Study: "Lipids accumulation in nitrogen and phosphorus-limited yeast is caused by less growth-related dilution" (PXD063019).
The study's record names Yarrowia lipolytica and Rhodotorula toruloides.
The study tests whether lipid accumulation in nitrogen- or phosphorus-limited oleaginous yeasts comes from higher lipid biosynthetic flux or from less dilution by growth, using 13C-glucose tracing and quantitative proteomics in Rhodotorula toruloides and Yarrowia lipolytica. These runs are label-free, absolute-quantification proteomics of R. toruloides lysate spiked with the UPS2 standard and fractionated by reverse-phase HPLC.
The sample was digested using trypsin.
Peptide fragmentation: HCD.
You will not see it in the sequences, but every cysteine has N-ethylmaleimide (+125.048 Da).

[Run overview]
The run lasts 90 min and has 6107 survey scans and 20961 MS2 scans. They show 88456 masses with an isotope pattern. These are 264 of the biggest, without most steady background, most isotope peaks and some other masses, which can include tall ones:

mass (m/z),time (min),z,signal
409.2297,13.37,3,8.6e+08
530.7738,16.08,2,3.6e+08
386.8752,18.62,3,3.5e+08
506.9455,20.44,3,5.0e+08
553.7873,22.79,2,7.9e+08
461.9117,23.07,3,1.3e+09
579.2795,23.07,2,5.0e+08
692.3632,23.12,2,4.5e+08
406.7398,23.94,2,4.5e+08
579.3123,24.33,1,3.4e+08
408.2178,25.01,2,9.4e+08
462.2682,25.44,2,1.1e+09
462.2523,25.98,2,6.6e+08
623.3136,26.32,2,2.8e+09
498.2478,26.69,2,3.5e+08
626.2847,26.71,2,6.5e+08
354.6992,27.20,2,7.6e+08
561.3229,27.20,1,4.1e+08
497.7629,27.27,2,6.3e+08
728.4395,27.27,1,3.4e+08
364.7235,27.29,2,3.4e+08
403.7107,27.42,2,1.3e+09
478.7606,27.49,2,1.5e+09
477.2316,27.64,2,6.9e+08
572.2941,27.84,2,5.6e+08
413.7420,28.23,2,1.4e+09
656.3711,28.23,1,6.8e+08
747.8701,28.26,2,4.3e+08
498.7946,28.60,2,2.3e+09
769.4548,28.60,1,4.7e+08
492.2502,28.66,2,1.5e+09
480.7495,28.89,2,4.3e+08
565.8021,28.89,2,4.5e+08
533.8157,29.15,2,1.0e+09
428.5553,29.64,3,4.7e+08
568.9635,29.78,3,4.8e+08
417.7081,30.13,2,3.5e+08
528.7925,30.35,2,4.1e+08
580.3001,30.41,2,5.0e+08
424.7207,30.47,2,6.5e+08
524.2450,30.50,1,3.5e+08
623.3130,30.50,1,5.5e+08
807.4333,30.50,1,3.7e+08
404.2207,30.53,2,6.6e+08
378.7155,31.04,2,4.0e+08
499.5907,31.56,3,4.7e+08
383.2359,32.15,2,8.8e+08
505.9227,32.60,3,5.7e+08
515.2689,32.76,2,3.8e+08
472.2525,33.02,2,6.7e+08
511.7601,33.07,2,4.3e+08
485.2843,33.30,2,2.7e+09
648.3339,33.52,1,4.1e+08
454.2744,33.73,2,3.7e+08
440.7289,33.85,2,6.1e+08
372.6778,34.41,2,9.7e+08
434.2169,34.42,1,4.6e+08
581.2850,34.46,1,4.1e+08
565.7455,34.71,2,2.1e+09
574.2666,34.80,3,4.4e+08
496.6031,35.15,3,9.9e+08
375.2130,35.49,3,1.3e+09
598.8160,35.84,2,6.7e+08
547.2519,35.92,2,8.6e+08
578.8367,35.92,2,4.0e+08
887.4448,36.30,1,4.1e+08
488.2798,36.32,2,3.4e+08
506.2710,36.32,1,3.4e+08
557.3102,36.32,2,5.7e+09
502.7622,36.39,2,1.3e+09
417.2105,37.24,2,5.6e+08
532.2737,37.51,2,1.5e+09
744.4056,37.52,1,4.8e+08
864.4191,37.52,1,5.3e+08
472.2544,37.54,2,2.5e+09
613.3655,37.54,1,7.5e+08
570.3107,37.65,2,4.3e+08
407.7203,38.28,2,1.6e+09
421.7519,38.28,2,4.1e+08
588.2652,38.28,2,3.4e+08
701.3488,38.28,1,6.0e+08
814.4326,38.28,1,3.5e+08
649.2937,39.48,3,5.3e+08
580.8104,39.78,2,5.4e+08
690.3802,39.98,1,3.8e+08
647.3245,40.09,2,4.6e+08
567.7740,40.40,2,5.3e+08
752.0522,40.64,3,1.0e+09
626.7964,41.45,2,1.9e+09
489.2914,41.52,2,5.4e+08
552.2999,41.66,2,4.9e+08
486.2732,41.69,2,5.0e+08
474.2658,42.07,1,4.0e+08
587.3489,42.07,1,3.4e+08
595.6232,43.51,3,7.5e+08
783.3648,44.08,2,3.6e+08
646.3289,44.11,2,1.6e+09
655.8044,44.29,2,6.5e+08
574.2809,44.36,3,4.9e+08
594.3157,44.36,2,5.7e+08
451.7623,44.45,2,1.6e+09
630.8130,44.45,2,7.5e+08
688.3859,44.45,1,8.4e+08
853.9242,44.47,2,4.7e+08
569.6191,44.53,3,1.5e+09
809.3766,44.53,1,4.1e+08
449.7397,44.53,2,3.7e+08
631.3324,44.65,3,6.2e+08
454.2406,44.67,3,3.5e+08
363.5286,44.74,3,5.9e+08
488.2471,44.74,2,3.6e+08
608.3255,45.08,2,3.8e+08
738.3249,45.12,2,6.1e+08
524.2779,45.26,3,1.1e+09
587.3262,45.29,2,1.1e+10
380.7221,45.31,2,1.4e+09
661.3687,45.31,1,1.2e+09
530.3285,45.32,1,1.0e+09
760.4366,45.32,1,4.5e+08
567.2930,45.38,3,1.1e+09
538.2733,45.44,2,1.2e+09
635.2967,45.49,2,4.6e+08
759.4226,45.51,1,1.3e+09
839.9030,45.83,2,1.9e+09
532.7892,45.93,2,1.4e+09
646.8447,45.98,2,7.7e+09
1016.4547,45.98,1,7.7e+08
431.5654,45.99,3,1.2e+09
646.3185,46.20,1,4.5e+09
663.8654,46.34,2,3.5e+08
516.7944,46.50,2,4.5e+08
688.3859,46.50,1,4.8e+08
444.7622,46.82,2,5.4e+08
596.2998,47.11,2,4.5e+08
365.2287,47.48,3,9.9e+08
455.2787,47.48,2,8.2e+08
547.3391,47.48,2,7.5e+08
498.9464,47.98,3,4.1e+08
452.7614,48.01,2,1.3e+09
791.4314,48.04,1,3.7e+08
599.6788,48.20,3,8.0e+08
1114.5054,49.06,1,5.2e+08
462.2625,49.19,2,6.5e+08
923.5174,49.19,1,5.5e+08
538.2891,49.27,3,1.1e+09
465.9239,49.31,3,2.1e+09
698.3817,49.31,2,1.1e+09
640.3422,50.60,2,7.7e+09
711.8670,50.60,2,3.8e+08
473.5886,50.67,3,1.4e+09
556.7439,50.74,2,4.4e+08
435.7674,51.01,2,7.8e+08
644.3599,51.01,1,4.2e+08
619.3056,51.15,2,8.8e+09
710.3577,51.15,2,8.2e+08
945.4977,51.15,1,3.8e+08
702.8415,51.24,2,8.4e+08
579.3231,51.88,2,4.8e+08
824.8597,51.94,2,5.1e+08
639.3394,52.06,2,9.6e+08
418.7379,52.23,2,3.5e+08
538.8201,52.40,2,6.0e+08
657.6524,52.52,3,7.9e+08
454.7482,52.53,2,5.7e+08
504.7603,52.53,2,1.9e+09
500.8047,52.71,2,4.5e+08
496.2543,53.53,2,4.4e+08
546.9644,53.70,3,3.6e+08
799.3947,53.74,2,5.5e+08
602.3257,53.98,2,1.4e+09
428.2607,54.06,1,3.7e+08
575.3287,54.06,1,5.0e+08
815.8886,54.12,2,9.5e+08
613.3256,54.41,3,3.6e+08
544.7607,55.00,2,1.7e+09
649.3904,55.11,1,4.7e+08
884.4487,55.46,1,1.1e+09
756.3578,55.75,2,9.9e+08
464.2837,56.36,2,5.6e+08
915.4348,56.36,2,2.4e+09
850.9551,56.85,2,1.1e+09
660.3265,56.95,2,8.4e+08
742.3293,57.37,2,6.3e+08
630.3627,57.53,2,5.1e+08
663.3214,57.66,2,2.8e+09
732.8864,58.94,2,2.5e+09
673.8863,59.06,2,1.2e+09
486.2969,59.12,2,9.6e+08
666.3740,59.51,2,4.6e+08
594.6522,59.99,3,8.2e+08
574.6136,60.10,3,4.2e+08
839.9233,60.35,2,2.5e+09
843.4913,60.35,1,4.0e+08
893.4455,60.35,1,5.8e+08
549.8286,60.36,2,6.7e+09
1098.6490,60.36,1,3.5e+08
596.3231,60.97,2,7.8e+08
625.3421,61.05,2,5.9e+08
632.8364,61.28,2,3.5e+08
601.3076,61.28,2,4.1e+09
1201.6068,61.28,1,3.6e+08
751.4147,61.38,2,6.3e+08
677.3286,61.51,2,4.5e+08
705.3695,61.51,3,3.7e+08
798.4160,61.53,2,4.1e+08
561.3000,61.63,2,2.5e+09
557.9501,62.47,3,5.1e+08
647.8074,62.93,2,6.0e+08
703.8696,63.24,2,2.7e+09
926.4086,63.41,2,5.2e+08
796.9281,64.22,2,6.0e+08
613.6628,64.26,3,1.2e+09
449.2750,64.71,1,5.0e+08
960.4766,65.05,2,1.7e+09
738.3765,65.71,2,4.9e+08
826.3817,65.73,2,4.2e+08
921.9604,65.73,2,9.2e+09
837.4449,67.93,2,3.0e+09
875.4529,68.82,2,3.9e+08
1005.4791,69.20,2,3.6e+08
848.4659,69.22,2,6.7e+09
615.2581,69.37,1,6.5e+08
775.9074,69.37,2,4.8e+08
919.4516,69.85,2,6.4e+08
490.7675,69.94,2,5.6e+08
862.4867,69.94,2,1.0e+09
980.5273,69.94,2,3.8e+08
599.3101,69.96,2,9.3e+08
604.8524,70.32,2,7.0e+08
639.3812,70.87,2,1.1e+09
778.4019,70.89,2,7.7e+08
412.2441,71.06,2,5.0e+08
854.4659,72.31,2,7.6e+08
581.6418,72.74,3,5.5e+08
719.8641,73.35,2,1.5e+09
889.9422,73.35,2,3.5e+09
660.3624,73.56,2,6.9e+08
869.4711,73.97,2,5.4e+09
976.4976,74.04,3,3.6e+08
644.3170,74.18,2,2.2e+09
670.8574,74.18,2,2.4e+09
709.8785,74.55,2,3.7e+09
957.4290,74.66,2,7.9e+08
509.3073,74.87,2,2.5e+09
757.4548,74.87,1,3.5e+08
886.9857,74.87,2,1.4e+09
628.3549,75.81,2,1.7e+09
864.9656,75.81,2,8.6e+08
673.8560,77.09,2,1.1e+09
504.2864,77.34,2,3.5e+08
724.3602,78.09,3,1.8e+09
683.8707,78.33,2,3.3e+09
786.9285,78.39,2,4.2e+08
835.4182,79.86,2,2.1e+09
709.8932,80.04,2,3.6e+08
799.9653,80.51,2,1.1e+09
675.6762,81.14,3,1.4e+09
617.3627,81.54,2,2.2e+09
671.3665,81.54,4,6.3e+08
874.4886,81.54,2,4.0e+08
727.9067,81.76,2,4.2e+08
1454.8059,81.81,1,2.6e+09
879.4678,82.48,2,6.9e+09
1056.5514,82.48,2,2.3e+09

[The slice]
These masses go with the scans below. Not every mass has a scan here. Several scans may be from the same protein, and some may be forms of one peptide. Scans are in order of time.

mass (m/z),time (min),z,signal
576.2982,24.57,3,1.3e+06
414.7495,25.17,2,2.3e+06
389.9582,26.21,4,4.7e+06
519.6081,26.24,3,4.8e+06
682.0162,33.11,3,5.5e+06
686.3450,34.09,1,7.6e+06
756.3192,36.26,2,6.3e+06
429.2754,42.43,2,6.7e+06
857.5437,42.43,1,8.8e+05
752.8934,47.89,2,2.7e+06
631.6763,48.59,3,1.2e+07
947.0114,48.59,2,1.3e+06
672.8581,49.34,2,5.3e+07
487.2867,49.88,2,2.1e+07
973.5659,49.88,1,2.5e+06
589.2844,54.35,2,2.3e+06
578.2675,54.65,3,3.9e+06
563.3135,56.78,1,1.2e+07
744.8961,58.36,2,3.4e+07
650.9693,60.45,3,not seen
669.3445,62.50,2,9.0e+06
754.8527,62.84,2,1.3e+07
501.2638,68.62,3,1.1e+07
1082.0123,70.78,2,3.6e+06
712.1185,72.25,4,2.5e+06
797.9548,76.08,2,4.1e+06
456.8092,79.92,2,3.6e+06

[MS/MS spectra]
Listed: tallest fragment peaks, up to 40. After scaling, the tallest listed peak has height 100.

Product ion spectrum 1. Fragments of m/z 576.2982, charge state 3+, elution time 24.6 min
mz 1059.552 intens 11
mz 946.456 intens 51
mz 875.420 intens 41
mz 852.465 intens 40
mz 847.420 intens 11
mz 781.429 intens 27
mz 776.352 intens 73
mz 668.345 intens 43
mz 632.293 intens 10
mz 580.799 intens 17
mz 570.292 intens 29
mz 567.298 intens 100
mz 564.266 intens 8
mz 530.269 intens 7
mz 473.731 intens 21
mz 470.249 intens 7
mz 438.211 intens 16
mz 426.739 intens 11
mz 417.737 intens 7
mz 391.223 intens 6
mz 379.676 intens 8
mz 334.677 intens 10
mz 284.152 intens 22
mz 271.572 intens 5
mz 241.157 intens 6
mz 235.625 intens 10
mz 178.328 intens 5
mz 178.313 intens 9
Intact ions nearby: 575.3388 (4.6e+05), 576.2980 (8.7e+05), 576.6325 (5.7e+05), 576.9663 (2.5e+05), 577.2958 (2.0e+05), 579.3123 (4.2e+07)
Likeliest peptide: RSTTADSGVALTPHASR [probable, 90%]
Fragment assignments:
| m/z | ion |
|---|---|
| 235.625 | y4 2+ |
| 284.152 | y5 2+ |
| 334.677 | y6 2+ |
| 379.676 | b8-H2O 2+ |
| 391.223 | y7 2+ |
| 417.737 | y8-H2O 2+ |
| 426.739 | y8 2+ |
| 438.211 | b9 2+ |
| 470.249 | y4 |
| 473.731 | b10 2+ |
| 530.269 | b11 2+ |
| 567.298 | y5 |
| 570.292 | p-H2O 3+ |
| 580.799 | b12 2+ |
| 632.293 | b6 |
| 668.345 | y6 |
| 776.352 | b8 |
| 781.429 | y7 |
| 847.420 | a9 |
| 852.465 | y8 |
| 875.420 | b9 |
| 946.456 | b10 |
| 1059.552 | b11 |

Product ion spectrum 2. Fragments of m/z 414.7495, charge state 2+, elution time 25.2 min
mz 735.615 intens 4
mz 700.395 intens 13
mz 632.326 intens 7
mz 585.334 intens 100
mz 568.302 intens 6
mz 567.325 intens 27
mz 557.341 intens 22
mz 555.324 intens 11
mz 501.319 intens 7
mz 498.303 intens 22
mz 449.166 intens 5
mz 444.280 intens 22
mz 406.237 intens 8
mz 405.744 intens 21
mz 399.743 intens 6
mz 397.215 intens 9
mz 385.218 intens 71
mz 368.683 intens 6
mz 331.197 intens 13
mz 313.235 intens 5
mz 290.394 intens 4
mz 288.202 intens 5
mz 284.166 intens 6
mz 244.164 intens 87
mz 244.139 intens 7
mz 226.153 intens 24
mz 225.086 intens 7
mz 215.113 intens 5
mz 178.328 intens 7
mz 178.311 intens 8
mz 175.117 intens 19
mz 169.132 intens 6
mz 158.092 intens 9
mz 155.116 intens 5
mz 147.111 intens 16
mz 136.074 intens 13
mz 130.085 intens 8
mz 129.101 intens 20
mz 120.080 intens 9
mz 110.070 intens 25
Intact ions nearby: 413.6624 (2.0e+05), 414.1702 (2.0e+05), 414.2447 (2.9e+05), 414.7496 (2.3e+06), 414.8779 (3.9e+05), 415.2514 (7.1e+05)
Likeliest peptide: RLDISPK [likely, 65%]
Fragment assignments:
| m/z | ion |
|---|---|
| 129.101 | y1-H2O |
| 130.085 | y1-NH3 |
| 147.111 | y1 |
| 226.153 | y2-H2O |
| 244.164 | y2 |
| 284.166 | b5-H2O 2+ |
| 331.197 | y3 |
| 385.218 | b3 |
| 405.744 | p-H2O 2+ |
| 406.237 | p-NH3 2+ |
| 444.280 | y4 |
| 498.303 | b4 |
| 557.341 | a5 |
| 567.325 | b5-H2O |
| 568.302 | b5-NH3 |
| 585.334 | b5 |

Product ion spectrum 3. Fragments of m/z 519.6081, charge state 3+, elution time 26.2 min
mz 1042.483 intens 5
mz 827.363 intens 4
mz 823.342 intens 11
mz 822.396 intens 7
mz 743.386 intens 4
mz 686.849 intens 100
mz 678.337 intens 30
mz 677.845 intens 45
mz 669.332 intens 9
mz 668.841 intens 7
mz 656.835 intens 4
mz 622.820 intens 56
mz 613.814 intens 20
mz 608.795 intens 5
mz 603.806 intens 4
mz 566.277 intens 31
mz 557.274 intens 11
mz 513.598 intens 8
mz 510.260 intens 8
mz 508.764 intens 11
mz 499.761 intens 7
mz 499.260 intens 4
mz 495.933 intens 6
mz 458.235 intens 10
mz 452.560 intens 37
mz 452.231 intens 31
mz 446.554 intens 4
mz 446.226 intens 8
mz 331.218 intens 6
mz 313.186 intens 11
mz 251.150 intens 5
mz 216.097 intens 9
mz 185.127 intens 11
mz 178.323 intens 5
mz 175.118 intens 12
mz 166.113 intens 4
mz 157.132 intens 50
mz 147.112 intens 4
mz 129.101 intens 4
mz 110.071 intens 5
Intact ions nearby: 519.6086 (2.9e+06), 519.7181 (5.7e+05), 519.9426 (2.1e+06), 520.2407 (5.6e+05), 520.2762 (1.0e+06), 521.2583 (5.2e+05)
Likeliest peptide: AIQIDESTRPDRR [confident, 99%]
Fragment assignments:
| m/z | ion |
|---|---|
| 157.132 | a2 |
| 166.113 | y2 2+ |
| 175.118 | y1 |
| 185.127 | b2 |
| 313.186 | b3 |
| 331.218 | y2 |
| 458.235 | y11 3+ |
| 499.761 | y8-H2O 2+ |
| 508.764 | y8 2+ |
| 513.598 | p-H2O 3+ |
| 557.274 | y9-H2O 2+ |
| 566.277 | y9 2+ |
| 613.814 | b11 2+ |
| 622.820 | y10 2+ |
| 677.845 | y11-H2O 2+ |
| 678.337 | y11-NH3 2+ |
| 686.849 | y11 2+ |
| 743.386 | y12 2+ |

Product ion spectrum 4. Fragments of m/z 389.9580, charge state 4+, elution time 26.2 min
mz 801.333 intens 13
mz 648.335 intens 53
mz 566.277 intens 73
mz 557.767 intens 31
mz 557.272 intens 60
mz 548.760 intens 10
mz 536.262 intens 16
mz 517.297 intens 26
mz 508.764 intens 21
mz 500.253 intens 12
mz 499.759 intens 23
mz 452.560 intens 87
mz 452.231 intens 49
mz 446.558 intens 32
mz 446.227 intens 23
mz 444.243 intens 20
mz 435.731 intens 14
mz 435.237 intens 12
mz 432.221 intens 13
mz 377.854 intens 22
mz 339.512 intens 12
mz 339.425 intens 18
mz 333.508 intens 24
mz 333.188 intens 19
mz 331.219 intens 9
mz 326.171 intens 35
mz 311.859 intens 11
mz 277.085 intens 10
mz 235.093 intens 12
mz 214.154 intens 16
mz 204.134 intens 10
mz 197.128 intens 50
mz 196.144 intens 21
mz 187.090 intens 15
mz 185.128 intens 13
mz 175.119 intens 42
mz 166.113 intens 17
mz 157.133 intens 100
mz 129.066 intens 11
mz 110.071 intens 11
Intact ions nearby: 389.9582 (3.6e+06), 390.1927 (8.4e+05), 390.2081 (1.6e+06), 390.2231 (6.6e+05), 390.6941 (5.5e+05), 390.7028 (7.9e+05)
Same neutral mass as scan 3, in a different charge state and at about the same time. Recurring here: scan 3's b2, y1, y2, y2 2+, y8 2+ and y9 2+.
Likeliest peptide: AIQIDESTRPDRR [confident, 99%]
Fragment assignments:
| m/z | ion |
|---|---|
| 157.133 | a2 |
| 166.113 | y2 2+ |
| 175.119 | y1 |
| 185.128 | b2 |
| 331.219 | y2 |
| 339.512 | y8 3+ |
| 377.854 | y9 3+ |
| 435.237 | y7-H2O 2+ |
| 435.731 | y7-NH3 2+ |
| 444.243 | y7 2+ |
| 499.759 | y8-H2O 2+ |
| 500.253 | y8-NH3 2+ |
| 508.764 | y8 2+ |
| 557.272 | y9-H2O 2+ |
| 557.767 | y9-NH3 2+ |
| 566.277 | y9 2+ |

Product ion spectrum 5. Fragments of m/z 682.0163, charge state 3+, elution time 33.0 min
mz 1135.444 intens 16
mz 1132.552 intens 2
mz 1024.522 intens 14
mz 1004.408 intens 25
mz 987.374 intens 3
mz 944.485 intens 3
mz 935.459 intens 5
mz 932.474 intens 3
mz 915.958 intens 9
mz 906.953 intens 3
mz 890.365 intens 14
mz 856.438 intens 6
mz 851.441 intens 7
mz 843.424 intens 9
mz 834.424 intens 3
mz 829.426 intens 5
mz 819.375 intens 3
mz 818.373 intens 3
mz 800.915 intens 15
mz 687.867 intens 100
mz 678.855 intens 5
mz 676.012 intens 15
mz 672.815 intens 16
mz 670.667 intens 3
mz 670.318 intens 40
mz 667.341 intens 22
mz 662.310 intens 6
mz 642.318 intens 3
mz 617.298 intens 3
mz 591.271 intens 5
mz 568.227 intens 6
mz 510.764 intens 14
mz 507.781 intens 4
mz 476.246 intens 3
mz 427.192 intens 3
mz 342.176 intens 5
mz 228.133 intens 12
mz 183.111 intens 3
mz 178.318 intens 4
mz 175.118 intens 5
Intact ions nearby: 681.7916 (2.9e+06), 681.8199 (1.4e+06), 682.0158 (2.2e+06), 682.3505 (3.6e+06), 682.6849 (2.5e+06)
Likeliest peptide: GRETPEPPRPAPAPMTPSR [confident, 99%]
Fragment assignments:
| m/z | ion |
|---|---|
| 175.118 | y1 |
| 342.176 | y3-NH3 |
| 427.192 | b4-NH3 |
| 510.764 | b9 2+ |
| 642.318 | a6 |
| 670.318 | b6 |
| 676.012 | p-H2O 3+ |
| 678.855 | b13 2+ |
| 687.867 | y13 2+ |
| 800.915 | y15 2+ |
| 834.424 | b16-H2O 2+ |
| 843.424 | b16 2+ |
| 851.441 | y16 2+ |
| 856.438 | y8 |
| 906.953 | y17-H2O 2+ |
| 915.958 | y17 2+ |
| 935.459 | b18 2+ |
| 1024.522 | y10 |

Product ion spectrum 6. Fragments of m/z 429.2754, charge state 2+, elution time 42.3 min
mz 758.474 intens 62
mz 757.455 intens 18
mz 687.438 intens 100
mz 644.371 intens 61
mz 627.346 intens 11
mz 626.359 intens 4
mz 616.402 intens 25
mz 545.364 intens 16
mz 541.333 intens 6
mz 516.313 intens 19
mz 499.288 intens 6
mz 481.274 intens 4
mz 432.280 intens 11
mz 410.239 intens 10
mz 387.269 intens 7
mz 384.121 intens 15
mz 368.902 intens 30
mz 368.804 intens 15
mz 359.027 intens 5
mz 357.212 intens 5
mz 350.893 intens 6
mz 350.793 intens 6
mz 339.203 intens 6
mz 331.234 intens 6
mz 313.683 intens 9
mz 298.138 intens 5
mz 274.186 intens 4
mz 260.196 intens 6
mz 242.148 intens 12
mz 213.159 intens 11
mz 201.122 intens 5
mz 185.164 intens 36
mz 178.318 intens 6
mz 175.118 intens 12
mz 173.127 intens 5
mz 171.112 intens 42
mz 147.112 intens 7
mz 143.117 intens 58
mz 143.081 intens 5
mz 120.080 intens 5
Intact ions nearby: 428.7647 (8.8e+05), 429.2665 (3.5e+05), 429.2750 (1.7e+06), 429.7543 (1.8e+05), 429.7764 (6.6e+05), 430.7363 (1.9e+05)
Likeliest peptide: VAAALTAIK [confident, 99%]
Fragment assignments:
| m/z | ion |
|---|---|
| 143.081 | int AA |
| 143.117 | a2 |
| 147.112 | y1 |
| 171.112 | b2 |
| 242.148 | b3 |
| 260.196 | y2 |
| 331.234 | y3 |
| 357.212 | int AALT |
| 432.280 | y4 |
| 545.364 | y5 |
| 616.402 | y6 |
| 687.438 | y7 |
| 758.474 | y8 |

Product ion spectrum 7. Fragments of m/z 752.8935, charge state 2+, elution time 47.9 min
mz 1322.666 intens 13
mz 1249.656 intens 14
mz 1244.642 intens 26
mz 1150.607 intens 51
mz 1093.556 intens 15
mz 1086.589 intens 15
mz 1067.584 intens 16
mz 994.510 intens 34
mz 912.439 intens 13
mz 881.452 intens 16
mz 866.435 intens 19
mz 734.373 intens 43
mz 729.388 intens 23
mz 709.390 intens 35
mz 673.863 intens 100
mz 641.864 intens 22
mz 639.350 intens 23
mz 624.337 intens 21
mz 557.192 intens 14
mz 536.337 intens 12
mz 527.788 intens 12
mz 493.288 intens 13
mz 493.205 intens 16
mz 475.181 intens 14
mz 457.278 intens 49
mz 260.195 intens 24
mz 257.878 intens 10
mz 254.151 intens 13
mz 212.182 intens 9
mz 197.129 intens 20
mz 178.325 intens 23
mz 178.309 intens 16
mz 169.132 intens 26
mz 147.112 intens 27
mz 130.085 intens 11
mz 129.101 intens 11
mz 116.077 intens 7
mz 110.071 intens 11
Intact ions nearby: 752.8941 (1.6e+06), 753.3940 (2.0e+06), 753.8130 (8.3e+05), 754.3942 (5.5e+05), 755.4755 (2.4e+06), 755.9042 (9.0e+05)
Likeliest peptide: GTPVGVQYM[+15.9949]VPVNK [confident, 99%]
Fragment assignments:
| m/z | ion |
|---|---|
| 130.085 | y1-NH3 |
| 147.112 | y1 |
| 169.132 | int PV-CO |
| 197.129 | int PV |
| 254.151 | int PVG |
| 457.278 | y4 |
| 639.350 | b7 |
| 641.864 | y12-CH4SO 2+ |
| 673.863 | y12 2+ |
| 866.435 | y7 |
| 994.510 | y8 |
| 1093.556 | y9 |
| 1150.607 | y10 |
| 1244.642 | b12 |
| 1249.656 | y11 |

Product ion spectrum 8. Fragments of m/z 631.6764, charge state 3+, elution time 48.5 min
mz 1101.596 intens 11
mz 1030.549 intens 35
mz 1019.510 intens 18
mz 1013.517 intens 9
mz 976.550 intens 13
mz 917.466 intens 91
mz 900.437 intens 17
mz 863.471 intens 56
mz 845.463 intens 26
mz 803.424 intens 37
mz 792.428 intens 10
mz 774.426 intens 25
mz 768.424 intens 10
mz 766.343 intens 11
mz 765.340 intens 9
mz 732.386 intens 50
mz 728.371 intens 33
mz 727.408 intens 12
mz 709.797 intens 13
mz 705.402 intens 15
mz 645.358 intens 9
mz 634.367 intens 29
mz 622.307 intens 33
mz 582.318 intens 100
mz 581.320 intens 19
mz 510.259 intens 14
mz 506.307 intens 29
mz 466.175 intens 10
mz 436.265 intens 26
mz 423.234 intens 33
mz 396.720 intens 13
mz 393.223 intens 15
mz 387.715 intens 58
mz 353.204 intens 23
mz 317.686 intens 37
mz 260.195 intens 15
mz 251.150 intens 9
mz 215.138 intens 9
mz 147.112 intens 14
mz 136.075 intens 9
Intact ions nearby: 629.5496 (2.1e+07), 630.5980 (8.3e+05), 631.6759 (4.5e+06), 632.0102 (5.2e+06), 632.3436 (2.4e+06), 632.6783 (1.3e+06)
Likeliest peptide: HIAALQASAINASQEQLK [confident, 99%]
Fragment assignments:
| m/z | ion |
|---|---|
| 147.112 | y1 |
| 251.150 | b2 |
| 260.195 | y2 |
| 317.686 | b6 2+ |
| 353.204 | b7 2+ |
| 387.715 | b8-H2O 2+ |
| 393.223 | b4 |
| 396.720 | b8 2+ |
| 423.234 | b9-H2O 2+ |
| 506.307 | b5 |
| 581.320 | b12 2+ |
| 634.367 | b6 |
| 645.358 | y5 |
| 705.402 | b7 |
| 732.386 | y6 |
| 774.426 | b8-H2O |
| 792.428 | b8 |
| 803.424 | y7 |
| 845.463 | b9-H2O |
| 863.471 | b9 |
| 900.437 | y8-NH3 |
| 917.466 | y8 |
| 976.550 | b10 |
| 1013.517 | y9-NH3 |
| 1030.549 | y9 |
| 1101.596 | y10 |

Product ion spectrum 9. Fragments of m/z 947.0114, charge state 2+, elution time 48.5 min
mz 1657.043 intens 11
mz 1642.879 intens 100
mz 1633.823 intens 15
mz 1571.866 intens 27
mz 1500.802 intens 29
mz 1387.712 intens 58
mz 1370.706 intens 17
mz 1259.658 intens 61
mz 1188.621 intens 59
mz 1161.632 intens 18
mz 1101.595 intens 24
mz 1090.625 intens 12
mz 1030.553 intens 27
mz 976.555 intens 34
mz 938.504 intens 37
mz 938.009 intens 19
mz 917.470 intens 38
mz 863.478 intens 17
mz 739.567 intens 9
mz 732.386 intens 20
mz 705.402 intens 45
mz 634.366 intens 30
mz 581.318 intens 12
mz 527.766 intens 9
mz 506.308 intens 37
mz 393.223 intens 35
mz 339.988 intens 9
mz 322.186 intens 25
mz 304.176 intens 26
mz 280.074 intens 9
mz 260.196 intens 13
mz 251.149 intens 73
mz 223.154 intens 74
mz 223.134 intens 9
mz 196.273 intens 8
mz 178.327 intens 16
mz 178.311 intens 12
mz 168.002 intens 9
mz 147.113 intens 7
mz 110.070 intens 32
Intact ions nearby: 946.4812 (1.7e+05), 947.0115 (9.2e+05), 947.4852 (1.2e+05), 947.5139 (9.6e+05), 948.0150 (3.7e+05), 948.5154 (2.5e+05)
Same neutral mass as scan 8, in a different charge state and at about the same time. Recurring here: scan 8's b10, b12 2+, y1, y2, y6, y8, y9 and y10.
Likeliest peptide: HIAALQASAINASQEQLK [confident, 99%]
Fragment assignments:
| m/z | ion |
|---|---|
| 110.070 | imm. H |
| 147.113 | y1 |
| 223.154 | a2 |
| 251.149 | b2 |
| 260.196 | y2 |
| 304.176 | b3-H2O |
| 322.186 | b3 |
| 393.223 | b4 |
| 506.308 | b5 |
| 581.318 | b12 2+ |
| 634.366 | b6 |
| 705.402 | b7 |
| 732.386 | y6 |
| 863.478 | b9 |
| 917.470 | y8 |
| 938.009 | p-H2O 2+ |
| 938.504 | p-NH3 2+ |
| 976.555 | b10 |
| 1030.553 | y9 |
| 1101.595 | y10 |
| 1161.632 | b12 |
| 1188.621 | y11 |
| 1259.658 | y12 |
| 1370.706 | y13-NH3 |
| 1387.712 | y13 |
| 1500.802 | y14 |
| 1633.823 | b16 |
| 1642.879 | y16 |

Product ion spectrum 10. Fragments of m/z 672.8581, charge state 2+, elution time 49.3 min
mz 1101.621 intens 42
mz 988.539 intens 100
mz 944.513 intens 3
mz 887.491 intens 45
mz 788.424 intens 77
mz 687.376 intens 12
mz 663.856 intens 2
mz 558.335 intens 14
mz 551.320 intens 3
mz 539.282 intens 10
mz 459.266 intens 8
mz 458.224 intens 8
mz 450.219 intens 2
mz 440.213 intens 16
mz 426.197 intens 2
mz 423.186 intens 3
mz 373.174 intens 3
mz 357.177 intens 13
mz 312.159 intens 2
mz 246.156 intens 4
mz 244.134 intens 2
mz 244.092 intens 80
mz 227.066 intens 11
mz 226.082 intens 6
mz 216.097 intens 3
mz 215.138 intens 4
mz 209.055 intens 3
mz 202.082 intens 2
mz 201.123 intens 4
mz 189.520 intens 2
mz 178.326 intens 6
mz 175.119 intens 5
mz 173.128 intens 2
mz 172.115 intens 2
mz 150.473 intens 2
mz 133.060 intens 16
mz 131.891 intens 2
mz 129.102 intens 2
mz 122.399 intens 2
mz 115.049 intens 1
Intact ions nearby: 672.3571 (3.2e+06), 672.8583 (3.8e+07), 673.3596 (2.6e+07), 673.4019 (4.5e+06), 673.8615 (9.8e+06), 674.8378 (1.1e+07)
Likeliest peptide: DQITVTEVNVAR [confident, 99%]
Fragment assignments:
| m/z | ion |
|---|---|
| 173.128 | int TV-CO |
| 175.119 | y1 |
| 201.123 | int TV |
| 215.138 | int IT |
| 216.097 | a2 |
| 226.082 | b2-H2O |
| 227.066 | b2-NH3 |
| 244.092 | b2 |
| 246.156 | y2 |
| 357.177 | b3 |
| 440.213 | b4-H2O |
| 458.224 | b4 |
| 459.266 | y4 |
| 539.282 | b5-H2O |
| 551.320 | y10 2+ |
| 558.335 | y5 |
| 663.856 | p-H2O 2+ |
| 687.376 | y6 |
| 788.424 | y7 |
| 887.491 | y8 |
| 988.539 | y9 |
| 1101.621 | y10 |

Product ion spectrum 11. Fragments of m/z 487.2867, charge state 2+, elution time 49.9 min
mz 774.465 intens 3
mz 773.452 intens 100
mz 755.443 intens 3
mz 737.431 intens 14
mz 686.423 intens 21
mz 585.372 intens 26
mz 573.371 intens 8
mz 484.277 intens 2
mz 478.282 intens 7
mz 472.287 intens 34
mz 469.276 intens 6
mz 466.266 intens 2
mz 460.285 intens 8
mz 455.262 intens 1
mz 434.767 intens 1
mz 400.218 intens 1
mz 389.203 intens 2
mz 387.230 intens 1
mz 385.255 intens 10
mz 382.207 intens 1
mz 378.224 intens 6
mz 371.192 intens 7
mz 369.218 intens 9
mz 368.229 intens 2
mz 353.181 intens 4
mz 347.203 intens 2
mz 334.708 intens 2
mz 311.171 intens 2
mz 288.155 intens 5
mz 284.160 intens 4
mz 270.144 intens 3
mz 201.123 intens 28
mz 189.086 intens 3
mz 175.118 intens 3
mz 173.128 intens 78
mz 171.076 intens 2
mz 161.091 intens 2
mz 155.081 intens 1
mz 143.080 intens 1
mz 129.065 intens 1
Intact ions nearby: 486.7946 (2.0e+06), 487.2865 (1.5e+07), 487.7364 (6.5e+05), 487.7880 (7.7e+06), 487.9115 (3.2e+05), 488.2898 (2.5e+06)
Likeliest peptide: SLSTLSPIR [confident, 99%]
Fragment assignments:
| m/z | ion |
|---|---|
| 161.091 | int ST-CO |
| 171.076 | int ST-H2O |
| 173.128 | a2 |
| 175.118 | y1 |
| 189.086 | int ST |
| 201.123 | b2 |
| 270.144 | b3-H2O |
| 288.155 | b3 |
| 334.708 | y6-H2O 2+ |
| 368.229 | y3-NH3 |
| 371.192 | b4-H2O |
| 378.224 | y7-H2O 2+ |
| 385.255 | y3 |
| 387.230 | y7 2+ |
| 389.203 | b4 |
| 434.767 | y8-H2O 2+ |
| 455.262 | y4-NH3 |
| 472.287 | y4 |
| 478.282 | p-H2O 2+ |
| 484.277 | b5-H2O |
| 585.372 | y5 |
| 686.423 | y6 |
| 755.443 | y7-H2O |
| 773.452 | y7 |
Likely interfering peptide: AGASLILTAR, charge 2, m/z 486.79; its peaks: b2 129.065, y3 347.203, b5 400.218, y4 460.285, y5 573.371

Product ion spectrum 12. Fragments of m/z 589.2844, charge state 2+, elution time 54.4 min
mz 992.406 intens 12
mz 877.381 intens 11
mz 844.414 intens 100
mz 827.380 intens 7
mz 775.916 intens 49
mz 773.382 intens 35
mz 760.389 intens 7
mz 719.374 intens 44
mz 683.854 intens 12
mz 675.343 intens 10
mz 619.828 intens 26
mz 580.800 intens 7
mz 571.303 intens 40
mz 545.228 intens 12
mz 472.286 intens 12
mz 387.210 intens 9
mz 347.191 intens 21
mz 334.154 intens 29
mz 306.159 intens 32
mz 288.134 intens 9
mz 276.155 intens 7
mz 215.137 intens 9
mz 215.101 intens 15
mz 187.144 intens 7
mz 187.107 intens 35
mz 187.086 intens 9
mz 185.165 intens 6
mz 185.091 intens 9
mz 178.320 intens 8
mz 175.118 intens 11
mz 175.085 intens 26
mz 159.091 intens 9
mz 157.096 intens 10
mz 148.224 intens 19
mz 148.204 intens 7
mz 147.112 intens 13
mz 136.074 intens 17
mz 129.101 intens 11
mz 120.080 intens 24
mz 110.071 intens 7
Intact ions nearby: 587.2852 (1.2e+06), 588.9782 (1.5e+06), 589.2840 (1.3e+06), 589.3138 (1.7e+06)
Likeliest peptide: FWAGEDSPLR [probable, 90%]
Fragment assignments:
| m/z | ion |
|---|---|
| 120.080 | imm. F |
| 159.091 | imm. W |
| 175.118 | y1 |
| 306.159 | a2 |
| 334.154 | b2 |
| 472.286 | y4 |
| 773.382 | y7 |
| 827.380 | y8-NH3 |
| 844.414 | y8 |

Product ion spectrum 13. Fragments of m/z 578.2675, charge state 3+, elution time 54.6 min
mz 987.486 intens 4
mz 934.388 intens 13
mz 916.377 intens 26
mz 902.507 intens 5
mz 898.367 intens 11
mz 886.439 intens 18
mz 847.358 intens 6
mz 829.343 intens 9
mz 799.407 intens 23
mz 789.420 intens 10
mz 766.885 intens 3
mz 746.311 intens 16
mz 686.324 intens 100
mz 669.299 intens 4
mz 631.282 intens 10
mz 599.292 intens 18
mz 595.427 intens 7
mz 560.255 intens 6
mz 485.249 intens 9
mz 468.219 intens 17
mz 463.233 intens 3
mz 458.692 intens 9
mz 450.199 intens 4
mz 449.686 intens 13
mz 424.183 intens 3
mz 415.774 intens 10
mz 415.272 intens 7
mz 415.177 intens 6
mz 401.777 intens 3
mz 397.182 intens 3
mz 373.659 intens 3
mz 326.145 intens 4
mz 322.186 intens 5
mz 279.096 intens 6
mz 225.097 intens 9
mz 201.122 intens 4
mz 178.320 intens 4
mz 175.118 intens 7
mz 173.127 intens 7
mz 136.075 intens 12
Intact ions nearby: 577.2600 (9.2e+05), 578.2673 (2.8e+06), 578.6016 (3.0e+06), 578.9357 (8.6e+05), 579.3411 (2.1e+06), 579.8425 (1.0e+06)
Likeliest peptide: SHTAAYDTSISNYFR [confident, 99%]
Fragment assignments:
| m/z | ion |
|---|---|
| 136.075 | imm. Y |
| 173.127 | int SI-CO |
| 175.118 | y1 |
| 201.122 | int SI |
| 225.097 | b2 |
| 279.096 | int YD |
| 322.186 | y2 |
| 326.145 | b3 |
| 373.659 | b7 2+ |
| 397.182 | b4 |
| 415.177 | b8-H2O 2+ |
| 424.183 | b8 2+ |
| 458.692 | b9-H2O 2+ |
| 468.219 | b5 |
| 485.249 | y3 |
| 599.292 | y4 |
| 631.282 | b6 |
| 669.299 | y5-NH3 |
| 686.324 | y5 |
| 746.311 | b7 |
| 799.407 | y6 |
| 829.343 | b8-H2O |
| 847.358 | b8 |
| 886.439 | y7 |
| 916.377 | b9-H2O |
| 934.388 | b9 |
| 987.486 | y8 |

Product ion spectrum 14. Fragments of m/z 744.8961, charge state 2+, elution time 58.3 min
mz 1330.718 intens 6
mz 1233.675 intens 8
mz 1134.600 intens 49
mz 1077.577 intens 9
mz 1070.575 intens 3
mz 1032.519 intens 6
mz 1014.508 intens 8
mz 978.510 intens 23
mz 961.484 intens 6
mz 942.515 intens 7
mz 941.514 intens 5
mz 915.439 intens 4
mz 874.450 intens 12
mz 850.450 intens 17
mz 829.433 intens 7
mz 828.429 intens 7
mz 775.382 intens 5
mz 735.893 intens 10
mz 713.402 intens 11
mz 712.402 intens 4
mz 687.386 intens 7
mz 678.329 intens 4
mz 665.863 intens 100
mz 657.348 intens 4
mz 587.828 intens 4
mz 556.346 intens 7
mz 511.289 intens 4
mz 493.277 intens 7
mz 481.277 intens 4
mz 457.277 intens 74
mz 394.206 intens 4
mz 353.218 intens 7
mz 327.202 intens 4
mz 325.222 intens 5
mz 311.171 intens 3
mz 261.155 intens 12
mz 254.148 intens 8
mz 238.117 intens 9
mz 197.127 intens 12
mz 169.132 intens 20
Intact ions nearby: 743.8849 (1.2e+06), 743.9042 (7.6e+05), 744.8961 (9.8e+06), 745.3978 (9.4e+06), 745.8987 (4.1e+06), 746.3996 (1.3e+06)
Against scan 7, this peptide measures about 15.99 Da lighter. The peaks in common include scan 7's y4. Moved by the same mass: that scan's y7 to 850.450, y8 to 978.510, y9 to 1077.577, y10 to 1134.600, y11 to 1233.675.
Likeliest peptide: GTPVGVQYMVPVNK [confident, 99%]
Fragment assignments:
| m/z | ion |
|---|---|
| 169.132 | int PV-CO |
| 197.127 | int PV |
| 238.117 | b3-H2O |
| 254.148 | int PVG |
| 261.155 | y2 |
| 311.171 | int PVN |
| 353.218 | int PVGV |
| 394.206 | b5-H2O |
| 457.277 | y4 |
| 481.277 | int PVGVQ |
| 493.277 | b6-H2O |
| 511.289 | b6 |
| 556.346 | y5 |
| 657.348 | y12-NH3 2+ |
| 665.863 | y12 2+ |
| 687.386 | y6 |
| 735.893 | p-H2O 2+ |
| 850.450 | y7 |
| 915.439 | b9-H2O |
| 961.484 | y8-NH3 |
| 978.510 | y8 |
| 1014.508 | b10-H2O |
| 1032.519 | b10 |
| 1077.577 | y9 |
| 1134.600 | y10 |
| 1233.675 | y11 |
| 1330.718 | y12 |

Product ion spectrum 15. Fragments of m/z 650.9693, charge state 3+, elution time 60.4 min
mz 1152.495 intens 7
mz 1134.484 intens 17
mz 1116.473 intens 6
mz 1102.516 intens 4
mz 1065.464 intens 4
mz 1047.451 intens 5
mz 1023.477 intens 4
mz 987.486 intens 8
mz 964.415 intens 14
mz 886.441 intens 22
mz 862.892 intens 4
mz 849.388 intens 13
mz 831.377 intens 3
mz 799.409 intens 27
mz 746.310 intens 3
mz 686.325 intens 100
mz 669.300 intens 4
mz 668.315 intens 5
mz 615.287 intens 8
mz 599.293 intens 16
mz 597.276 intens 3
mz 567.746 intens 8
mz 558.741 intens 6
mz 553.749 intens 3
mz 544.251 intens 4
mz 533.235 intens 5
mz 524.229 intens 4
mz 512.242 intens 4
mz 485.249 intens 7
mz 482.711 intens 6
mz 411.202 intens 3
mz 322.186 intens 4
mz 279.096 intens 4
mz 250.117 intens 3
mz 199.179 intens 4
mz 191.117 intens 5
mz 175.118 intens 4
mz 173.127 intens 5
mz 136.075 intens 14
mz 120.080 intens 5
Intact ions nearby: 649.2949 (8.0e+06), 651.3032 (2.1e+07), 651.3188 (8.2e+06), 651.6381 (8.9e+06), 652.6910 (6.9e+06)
Against scan 13, this peptide measures about 218.11 Da heavier. Recurring here: scan 13's y1, y2, y3, y4, y6, y7 and y8. Shifted by that mass: scan 13's b3 to 544.251 (b5 here), b4 to 615.287 (b6 here), b5 to 686.325 (b7 here), b6 to 849.388 (b8 here), b7 to 964.415 (b9 here).
Likeliest peptide: AFSHTAAYDTSISNYFR [confident, 99%]
Fragment assignments:
| m/z | ion |
|---|---|
| 120.080 | imm. F |
| 136.075 | imm. Y |
| 175.118 | y1 |
| 191.117 | a2 |
| 279.096 | int YD |
| 322.186 | y2 |
| 482.711 | b9 2+ |
| 485.249 | y3 |
| 524.229 | b10-H2O 2+ |
| 533.235 | b10 2+ |
| 544.251 | b5 |
| 567.746 | b11-H2O 2+ |
| 597.276 | b6-H2O |
| 599.293 | y4 |
| 615.287 | b6 |
| 668.315 | b7-H2O |
| 669.300 | y5-NH3 |
| 686.325 | b7 |
| 799.409 | y6 |
| 831.377 | b8-H2O |
| 849.388 | b8 |
| 886.441 | y7 |
| 964.415 | b9 |
| 987.486 | y8 |
| 1047.451 | b10-H2O |
| 1065.464 | b10 |
| 1102.516 | y9 |
| 1134.484 | b11-H2O |
| 1152.495 | b11 |

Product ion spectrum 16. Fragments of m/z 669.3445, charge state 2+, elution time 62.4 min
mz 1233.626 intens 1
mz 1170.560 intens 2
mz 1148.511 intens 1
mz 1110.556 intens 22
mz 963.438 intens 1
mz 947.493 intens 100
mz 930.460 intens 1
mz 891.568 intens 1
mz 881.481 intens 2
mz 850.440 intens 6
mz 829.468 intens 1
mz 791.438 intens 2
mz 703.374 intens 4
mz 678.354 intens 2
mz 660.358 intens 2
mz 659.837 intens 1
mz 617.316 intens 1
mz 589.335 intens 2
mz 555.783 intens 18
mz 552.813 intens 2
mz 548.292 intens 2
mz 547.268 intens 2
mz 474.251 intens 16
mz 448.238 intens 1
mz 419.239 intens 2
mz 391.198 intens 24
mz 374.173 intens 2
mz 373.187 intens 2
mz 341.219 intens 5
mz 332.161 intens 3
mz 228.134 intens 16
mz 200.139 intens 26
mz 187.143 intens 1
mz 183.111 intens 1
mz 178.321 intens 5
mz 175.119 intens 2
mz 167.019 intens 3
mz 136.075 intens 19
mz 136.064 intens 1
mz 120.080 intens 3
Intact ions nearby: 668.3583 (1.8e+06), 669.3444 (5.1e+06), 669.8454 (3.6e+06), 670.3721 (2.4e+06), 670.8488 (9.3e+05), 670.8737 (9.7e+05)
Likeliest peptide: NLYPFNETIAR [confident, 99%]
Fragment assignments:
| m/z | ion |
|---|---|
| 120.080 | imm. F |
| 136.075 | imm. Y |
| 175.119 | y1 |
| 200.139 | a2 |
| 228.134 | b2 |
| 373.187 | b3-H2O |
| 374.173 | b3-NH3 |
| 391.198 | b3 |
| 474.251 | y8 2+ |
| 547.268 | y9-NH3 2+ |
| 555.783 | y9 2+ |
| 589.335 | y5 |
| 703.374 | y6 |
| 850.440 | y7 |
| 930.460 | y8-NH3 |
| 947.493 | y8 |
| 1110.556 | y9 |

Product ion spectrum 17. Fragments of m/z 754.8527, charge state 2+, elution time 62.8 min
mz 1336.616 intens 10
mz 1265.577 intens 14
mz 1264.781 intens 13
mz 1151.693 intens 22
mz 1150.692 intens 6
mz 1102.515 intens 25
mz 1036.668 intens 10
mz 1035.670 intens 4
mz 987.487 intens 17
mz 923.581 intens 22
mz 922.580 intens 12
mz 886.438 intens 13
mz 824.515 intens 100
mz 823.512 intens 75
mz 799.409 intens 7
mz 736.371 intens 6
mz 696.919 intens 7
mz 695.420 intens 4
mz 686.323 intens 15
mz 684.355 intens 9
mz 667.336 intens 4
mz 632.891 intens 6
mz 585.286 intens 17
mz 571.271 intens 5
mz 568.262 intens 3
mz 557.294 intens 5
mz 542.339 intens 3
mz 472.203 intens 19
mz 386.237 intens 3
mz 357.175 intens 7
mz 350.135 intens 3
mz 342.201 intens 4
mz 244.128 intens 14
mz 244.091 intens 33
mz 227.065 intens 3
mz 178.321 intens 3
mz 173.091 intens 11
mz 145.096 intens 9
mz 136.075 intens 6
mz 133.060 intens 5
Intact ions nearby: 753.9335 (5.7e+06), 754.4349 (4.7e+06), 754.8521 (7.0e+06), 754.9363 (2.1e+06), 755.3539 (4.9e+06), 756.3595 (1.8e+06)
Against scan 13, the neutral mass is about 224.09 Da lighter. Recurring here: scan 13's y5, y6, y7 and y8. Moved by the same mass: scan 13's b4 to 173.091 (b2 here), b5 to 244.128 (b3 here).
Likeliest peptide: TAAYDTSISNYFR [confident, 99%]
Fragment assignments:
| m/z | ion |
|---|---|
| 136.075 | imm. Y |
| 145.096 | a2 |
| 173.091 | b2 |
| 244.128 | b3 |
| 350.135 | int AYD |
| 686.323 | y5 |
| 799.409 | y6 |
| 886.438 | y7 |
| 987.487 | y8 |
| 1102.515 | y9 |
| 1265.577 | y10 |
| 1336.616 | y11 |

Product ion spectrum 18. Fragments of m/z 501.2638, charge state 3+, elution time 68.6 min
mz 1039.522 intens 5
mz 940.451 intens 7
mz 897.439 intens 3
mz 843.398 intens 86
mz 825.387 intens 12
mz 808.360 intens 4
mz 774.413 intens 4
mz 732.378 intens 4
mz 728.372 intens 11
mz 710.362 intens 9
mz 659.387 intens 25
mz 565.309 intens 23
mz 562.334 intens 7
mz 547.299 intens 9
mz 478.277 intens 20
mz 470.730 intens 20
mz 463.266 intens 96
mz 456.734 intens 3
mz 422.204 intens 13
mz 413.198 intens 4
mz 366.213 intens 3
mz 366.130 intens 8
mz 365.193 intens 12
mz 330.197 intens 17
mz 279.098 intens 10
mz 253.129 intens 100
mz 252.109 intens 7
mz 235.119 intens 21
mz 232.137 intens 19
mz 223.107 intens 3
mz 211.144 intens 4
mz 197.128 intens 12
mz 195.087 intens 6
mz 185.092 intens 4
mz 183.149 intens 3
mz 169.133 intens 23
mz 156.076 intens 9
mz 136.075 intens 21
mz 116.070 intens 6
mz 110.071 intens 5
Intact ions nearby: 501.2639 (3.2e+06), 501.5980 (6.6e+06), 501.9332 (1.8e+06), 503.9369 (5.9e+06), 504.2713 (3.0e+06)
Likeliest peptide: GHGILSYDPVPLPH [confident, 99%]
Fragment assignments:
| m/z | ion |
|---|---|
| 110.071 | imm. H |
| 136.075 | imm. Y |
| 156.076 | y1 |
| 169.133 | int PV-CO |
| 183.149 | int PL-CO |
| 195.087 | b2 |
| 197.128 | int PV |
| 211.144 | int PL |
| 232.137 | y4 2+ |
| 235.119 | y2-H2O |
| 252.109 | b3 |
| 253.129 | y2 |
| 279.098 | int YD |
| 330.197 | y6 2+ |
| 365.193 | b4 |
| 366.130 | int SYD |
| 366.213 | y3 |
| 413.198 | b8-H2O 2+ |
| 422.204 | b8 2+ |
| 463.266 | y4 |
| 470.730 | b9 2+ |
| 478.277 | b5 |
| 547.299 | b6-H2O |
| 562.334 | y5 |
| 565.309 | b6 |
| 659.387 | y6 |
| 710.362 | b7-H2O |
| 728.372 | b7 |
| 774.413 | y7 |
| 825.387 | b8-H2O |
| 843.398 | b8 |
| 940.451 | b9 |
| 1039.522 | b10 |

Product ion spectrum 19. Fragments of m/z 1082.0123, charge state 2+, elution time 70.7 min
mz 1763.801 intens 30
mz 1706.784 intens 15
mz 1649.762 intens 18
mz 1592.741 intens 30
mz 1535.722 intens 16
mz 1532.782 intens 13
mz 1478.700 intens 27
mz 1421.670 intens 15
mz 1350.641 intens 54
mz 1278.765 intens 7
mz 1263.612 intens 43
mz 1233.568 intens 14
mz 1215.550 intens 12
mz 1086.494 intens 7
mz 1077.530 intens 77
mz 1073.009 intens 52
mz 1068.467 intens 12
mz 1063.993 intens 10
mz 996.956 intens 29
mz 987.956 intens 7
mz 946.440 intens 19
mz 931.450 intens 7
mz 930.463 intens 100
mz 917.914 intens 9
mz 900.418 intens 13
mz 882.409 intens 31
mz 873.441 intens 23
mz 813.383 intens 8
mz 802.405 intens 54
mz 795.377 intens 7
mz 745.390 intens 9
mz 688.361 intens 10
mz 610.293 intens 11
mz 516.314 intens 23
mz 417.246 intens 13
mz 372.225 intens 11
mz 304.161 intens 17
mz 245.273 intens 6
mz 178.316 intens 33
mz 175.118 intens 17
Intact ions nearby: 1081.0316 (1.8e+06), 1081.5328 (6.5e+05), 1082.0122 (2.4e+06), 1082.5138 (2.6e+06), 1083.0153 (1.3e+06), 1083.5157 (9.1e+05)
Likeliest peptide: GLTGAGGGGGGASWFGAGGGDVLER [confident, 99%]
Fragment assignments:
| m/z | ion |
|---|---|
| 175.118 | y1 |
| 304.161 | y2 |
| 417.246 | y3 |
| 516.314 | y4 |
| 610.293 | b9-H2O |
| 688.361 | y6 |
| 745.390 | y7 |
| 795.377 | b12-H2O |
| 802.405 | y8 |
| 813.383 | b12 |
| 873.441 | y9 |
| 882.409 | y20 2+ |
| 900.418 | b13 |
| 930.463 | y10 |
| 946.440 | y22 2+ |
| 987.956 | y23-H2O 2+ |
| 996.956 | y23 2+ |
| 1073.009 | p-H2O 2+ |
| 1077.530 | y11 |
| 1086.494 | b14 |
| 1215.550 | b15-H2O |
| 1233.568 | b15 |
| 1263.612 | y12 |
| 1350.641 | y13 |
| 1421.670 | y14 |
| 1478.700 | y15 |
| 1535.722 | y16 |
| 1592.741 | y17 |
| 1649.762 | y18 |
| 1706.784 | y19 |
| 1763.801 | y20 |

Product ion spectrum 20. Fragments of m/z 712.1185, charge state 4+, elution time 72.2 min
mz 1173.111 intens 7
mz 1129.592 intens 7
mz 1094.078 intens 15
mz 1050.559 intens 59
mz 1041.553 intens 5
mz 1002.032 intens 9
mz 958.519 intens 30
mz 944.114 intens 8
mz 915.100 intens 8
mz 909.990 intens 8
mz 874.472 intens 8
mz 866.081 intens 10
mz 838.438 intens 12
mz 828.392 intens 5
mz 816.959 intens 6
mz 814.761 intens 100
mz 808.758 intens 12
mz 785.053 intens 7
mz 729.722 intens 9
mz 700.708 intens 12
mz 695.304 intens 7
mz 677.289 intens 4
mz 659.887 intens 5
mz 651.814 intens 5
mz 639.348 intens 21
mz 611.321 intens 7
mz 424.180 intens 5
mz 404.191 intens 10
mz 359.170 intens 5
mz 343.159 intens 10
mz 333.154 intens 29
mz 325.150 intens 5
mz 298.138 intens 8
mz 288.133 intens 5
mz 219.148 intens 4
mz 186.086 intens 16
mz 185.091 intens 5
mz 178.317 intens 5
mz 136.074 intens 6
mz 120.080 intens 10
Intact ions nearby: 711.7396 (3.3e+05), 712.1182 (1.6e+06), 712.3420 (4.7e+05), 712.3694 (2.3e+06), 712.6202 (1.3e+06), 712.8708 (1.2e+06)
Likeliest peptide: ANFAPSASPSPADNSLASHTHALSLLLR [probable, 90%]
Fragment assignments:
| m/z | ion |
|---|---|
| 120.080 | imm. F |
| 185.091 | int PS |
| 186.086 | b2 |
| 333.154 | b3 |
| 343.159 | int PSAS |
| 404.191 | b4 |
| 639.348 | y18 3+ |
| 700.708 | y20 3+ |
| 729.722 | y21 3+ |
| 814.761 | y24 3+ |
| 816.959 | y15 2+ |
| 838.438 | y25 3+ |
| 874.472 | y16 2+ |
| 909.990 | y17 2+ |
| 958.519 | y18 2+ |
| 1002.032 | y19 2+ |
| 1041.553 | y20-H2O 2+ |
| 1050.559 | y20 2+ |
| 1094.078 | y21 2+ |
| 1129.592 | y22 2+ |
| 1173.111 | y23 2+ |

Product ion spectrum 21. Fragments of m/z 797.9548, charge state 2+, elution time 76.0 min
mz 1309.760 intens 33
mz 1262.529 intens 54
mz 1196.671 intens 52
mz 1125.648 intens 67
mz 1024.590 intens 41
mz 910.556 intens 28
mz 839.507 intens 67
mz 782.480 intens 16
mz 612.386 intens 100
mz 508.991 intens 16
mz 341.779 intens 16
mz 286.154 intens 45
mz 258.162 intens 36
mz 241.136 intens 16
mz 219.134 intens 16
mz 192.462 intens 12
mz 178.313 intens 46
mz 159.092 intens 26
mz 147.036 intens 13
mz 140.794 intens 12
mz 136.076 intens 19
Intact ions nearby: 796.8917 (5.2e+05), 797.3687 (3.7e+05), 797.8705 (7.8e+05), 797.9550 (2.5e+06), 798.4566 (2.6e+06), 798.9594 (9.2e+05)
Likeliest peptide: WVIATNAGGIPLQVR [confident, 99%]
Fragment assignments:
| m/z | ion |
|---|---|
| 159.092 | imm. W |
| 258.162 | a2 |
| 286.154 | b2 |
| 612.386 | y5 |
| 782.480 | y7 |
| 839.507 | y8 |
| 910.556 | y9 |
| 1024.590 | y10 |
| 1125.648 | y11 |
| 1196.671 | y12 |
| 1309.760 | y13 |

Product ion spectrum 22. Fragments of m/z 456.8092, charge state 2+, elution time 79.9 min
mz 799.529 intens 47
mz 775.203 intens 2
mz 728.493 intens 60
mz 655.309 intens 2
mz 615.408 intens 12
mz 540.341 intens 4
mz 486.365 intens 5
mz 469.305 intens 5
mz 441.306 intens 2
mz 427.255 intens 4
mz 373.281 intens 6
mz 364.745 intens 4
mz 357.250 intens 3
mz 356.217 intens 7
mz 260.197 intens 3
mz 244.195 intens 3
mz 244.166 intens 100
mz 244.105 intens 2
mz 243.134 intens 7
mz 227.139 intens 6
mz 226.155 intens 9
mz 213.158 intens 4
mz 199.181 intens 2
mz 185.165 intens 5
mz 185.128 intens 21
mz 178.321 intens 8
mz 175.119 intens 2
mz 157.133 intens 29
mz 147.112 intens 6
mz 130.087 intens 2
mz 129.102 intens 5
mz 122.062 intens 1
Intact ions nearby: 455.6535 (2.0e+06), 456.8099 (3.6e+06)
Likeliest peptide: IALELLLK [confident, 99%]
Fragment assignments:
| m/z | ion |
|---|---|
| 129.102 | y1-H2O |
| 130.087 | y1-NH3 |
| 147.112 | y1 |
| 157.133 | a2 |
| 185.128 | b2 |
| 243.134 | int LE |
| 260.197 | y2 |
| 356.217 | int LEL |
| 373.281 | y3 |
| 427.255 | b4 |
| 469.305 | int LELL |
| 486.365 | y4 |
| 540.341 | b5 |
| 615.408 | y5 |
| 728.493 | y6 |
| 799.529 | y7 |

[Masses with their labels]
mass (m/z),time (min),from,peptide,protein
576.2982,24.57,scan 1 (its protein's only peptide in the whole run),RSTTADSGVALTPHASR,RHTO0S09e02740g1_1 (A0A061B8W6) (rests on one peptide)
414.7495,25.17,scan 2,RLDISPK (uncertain),"BY PROTMAP: gi|647398085|emb|CDR41712.1| RHTO0S06e04676g1_1 [Rhodosporidium toruloides] (A0A0K3CBY4), if the peptide is right"
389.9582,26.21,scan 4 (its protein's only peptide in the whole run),AIQIDESTRPDRR,Potassium transport protein (A0A2T0AG09) (rests on one peptide)
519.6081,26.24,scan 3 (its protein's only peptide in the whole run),AIQIDESTRPDRR,Potassium transport protein (A0A2T0AG09) (rests on one peptide)
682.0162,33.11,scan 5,GRETPEPPRPAPAPMTPSR,Myosin-binding domain-containing protein (A0A0K3CDJ2)
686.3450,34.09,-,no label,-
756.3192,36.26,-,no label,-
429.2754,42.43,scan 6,VAAALTAIK,Myosin-binding domain-containing protein (A0A0K3CDJ2)
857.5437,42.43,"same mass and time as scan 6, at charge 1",VAAALTAIK,Myosin-binding domain-containing protein (A0A0K3CDJ2)
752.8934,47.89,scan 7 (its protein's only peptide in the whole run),GTPVGVQYM[+15.9949]VPVNK,Man1-Src1p-C-terminal domain-domain containing protein (A0A0K3CDL7) (rests on one peptide)
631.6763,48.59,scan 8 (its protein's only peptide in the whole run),HIAALQASAINASQEQLK,PCI domain-containing protein (A0A0K3CCL8) (rests on one peptide)
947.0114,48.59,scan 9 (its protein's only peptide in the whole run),HIAALQASAINASQEQLK,PCI domain-containing protein (A0A0K3CCL8) (rests on one peptide)
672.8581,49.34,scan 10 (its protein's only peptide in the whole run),DQITVTEVNVAR,Prefoldin subunit 3 (A0A061BKZ2) (rests on one peptide)
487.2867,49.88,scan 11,SLSTLSPIR,BY PROTMAP: gi|647400449|emb|CDR45917.1| RHTO0S11e06326g1_1 [Rhodosporidium toruloides] (A0A0K3CRS2)
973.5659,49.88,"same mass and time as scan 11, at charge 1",SLSTLSPIR,BY PROTMAP: gi|647400449|emb|CDR45917.1| RHTO0S11e06326g1_1 [Rhodosporidium toruloides] (A0A0K3CRS2)
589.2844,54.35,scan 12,FWAGEDSPLR,BY PROTMAP: gi|647398085|emb|CDR41712.1| RHTO0S06e04676g1_1 [Rhodosporidium toruloides] (A0A0K3CBY4)
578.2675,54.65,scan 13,SHTAAYDTSISNYFR,Cytidine deaminase-like protein (A0A0K3CA69)
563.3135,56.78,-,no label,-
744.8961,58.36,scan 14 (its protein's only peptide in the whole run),GTPVGVQYMVPVNK,Man1-Src1p-C-terminal domain-domain containing protein (A0A0K3CDL7) (rests on one peptide)
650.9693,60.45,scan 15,AFSHTAAYDTSISNYFR,Cytidine deaminase-like protein (A0A0K3CA69)
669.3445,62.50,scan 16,NLYPFNETIAR,Cytidine deaminase-like protein (A0A0K3CA69)
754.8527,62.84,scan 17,TAAYDTSISNYFR,Cytidine deaminase-like protein (A0A0K3CA69)
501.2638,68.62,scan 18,GHGILSYDPVPLPH,BY PROTMAP: gi|647400449|emb|CDR45917.1| RHTO0S11e06326g1_1 [Rhodosporidium toruloides] (A0A0K3CRS2)
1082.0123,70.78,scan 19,GLTGAGGGGGGASWFGAGGGDVLER,Dolichol-phosphate mannosyltransferase subunit 1 (A0A0K3CBU1)
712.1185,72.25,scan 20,ANFAPSASPSPADNSLASHTHALSLLLR,Myosin-binding domain-containing protein (A0A0K3CDJ2)
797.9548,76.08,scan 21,WVIATNAGGIPLQVR,BY PROTMAP: gi|647398085|emb|CDR41712.1| RHTO0S06e04676g1_1 [Rhodosporidium toruloides] (A0A0K3CBY4)
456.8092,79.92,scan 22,IALELLLK,Dolichol-phosphate mannosyltransferase subunit 1 (A0A0K3CBU1)

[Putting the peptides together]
- Scans 5, 6 and 20: 3 peptides of Myosin-binding domain-containing protein (FGENESH: predicted gene_2.281, A0A0K3CDJ2). These scans cover residues 211-219, 621-648 and 883-901 of its 1024 residues.
- Scans 11 and 18: 2 peptides of BY PROTMAP: gi|647400449|emb|CDR45917.1| RHTO0S11e06326g1_1 [Rhodosporidium toruloides] (FGENESH: predicted gene_16.87, A0A0K3CRS2). These scans cover residues 36-44 and 369-382 of its 613 residues.
- Scans 12 and 21: 2 peptides of BY PROTMAP: gi|647398085|emb|CDR41712.1| RHTO0S06e04676g1_1 [Rhodosporidium toruloides] (FGENESH: predicted gene_3.367, A0A0K3CBY4). These scans cover residues 331-340 and 590-604 of its 734 residues. Scan 2 may belong here too.
- Scans 13, 15, 16 and 17: 4 peptides of Cytidine deaminase-like protein (FGENESH: predicted gene_2.450, A0A0K3CA69). These scans cover residues 104-114 and 180-196 of its 619 residues.
- Scans 19 and 22: 2 peptides of Dolichol-phosphate mannosyltransferase subunit 1 (FGENESH: predicted gene_3.650, A0A0K3CBU1). These scans cover residues 239-246 and 353-377 of its 381 residues.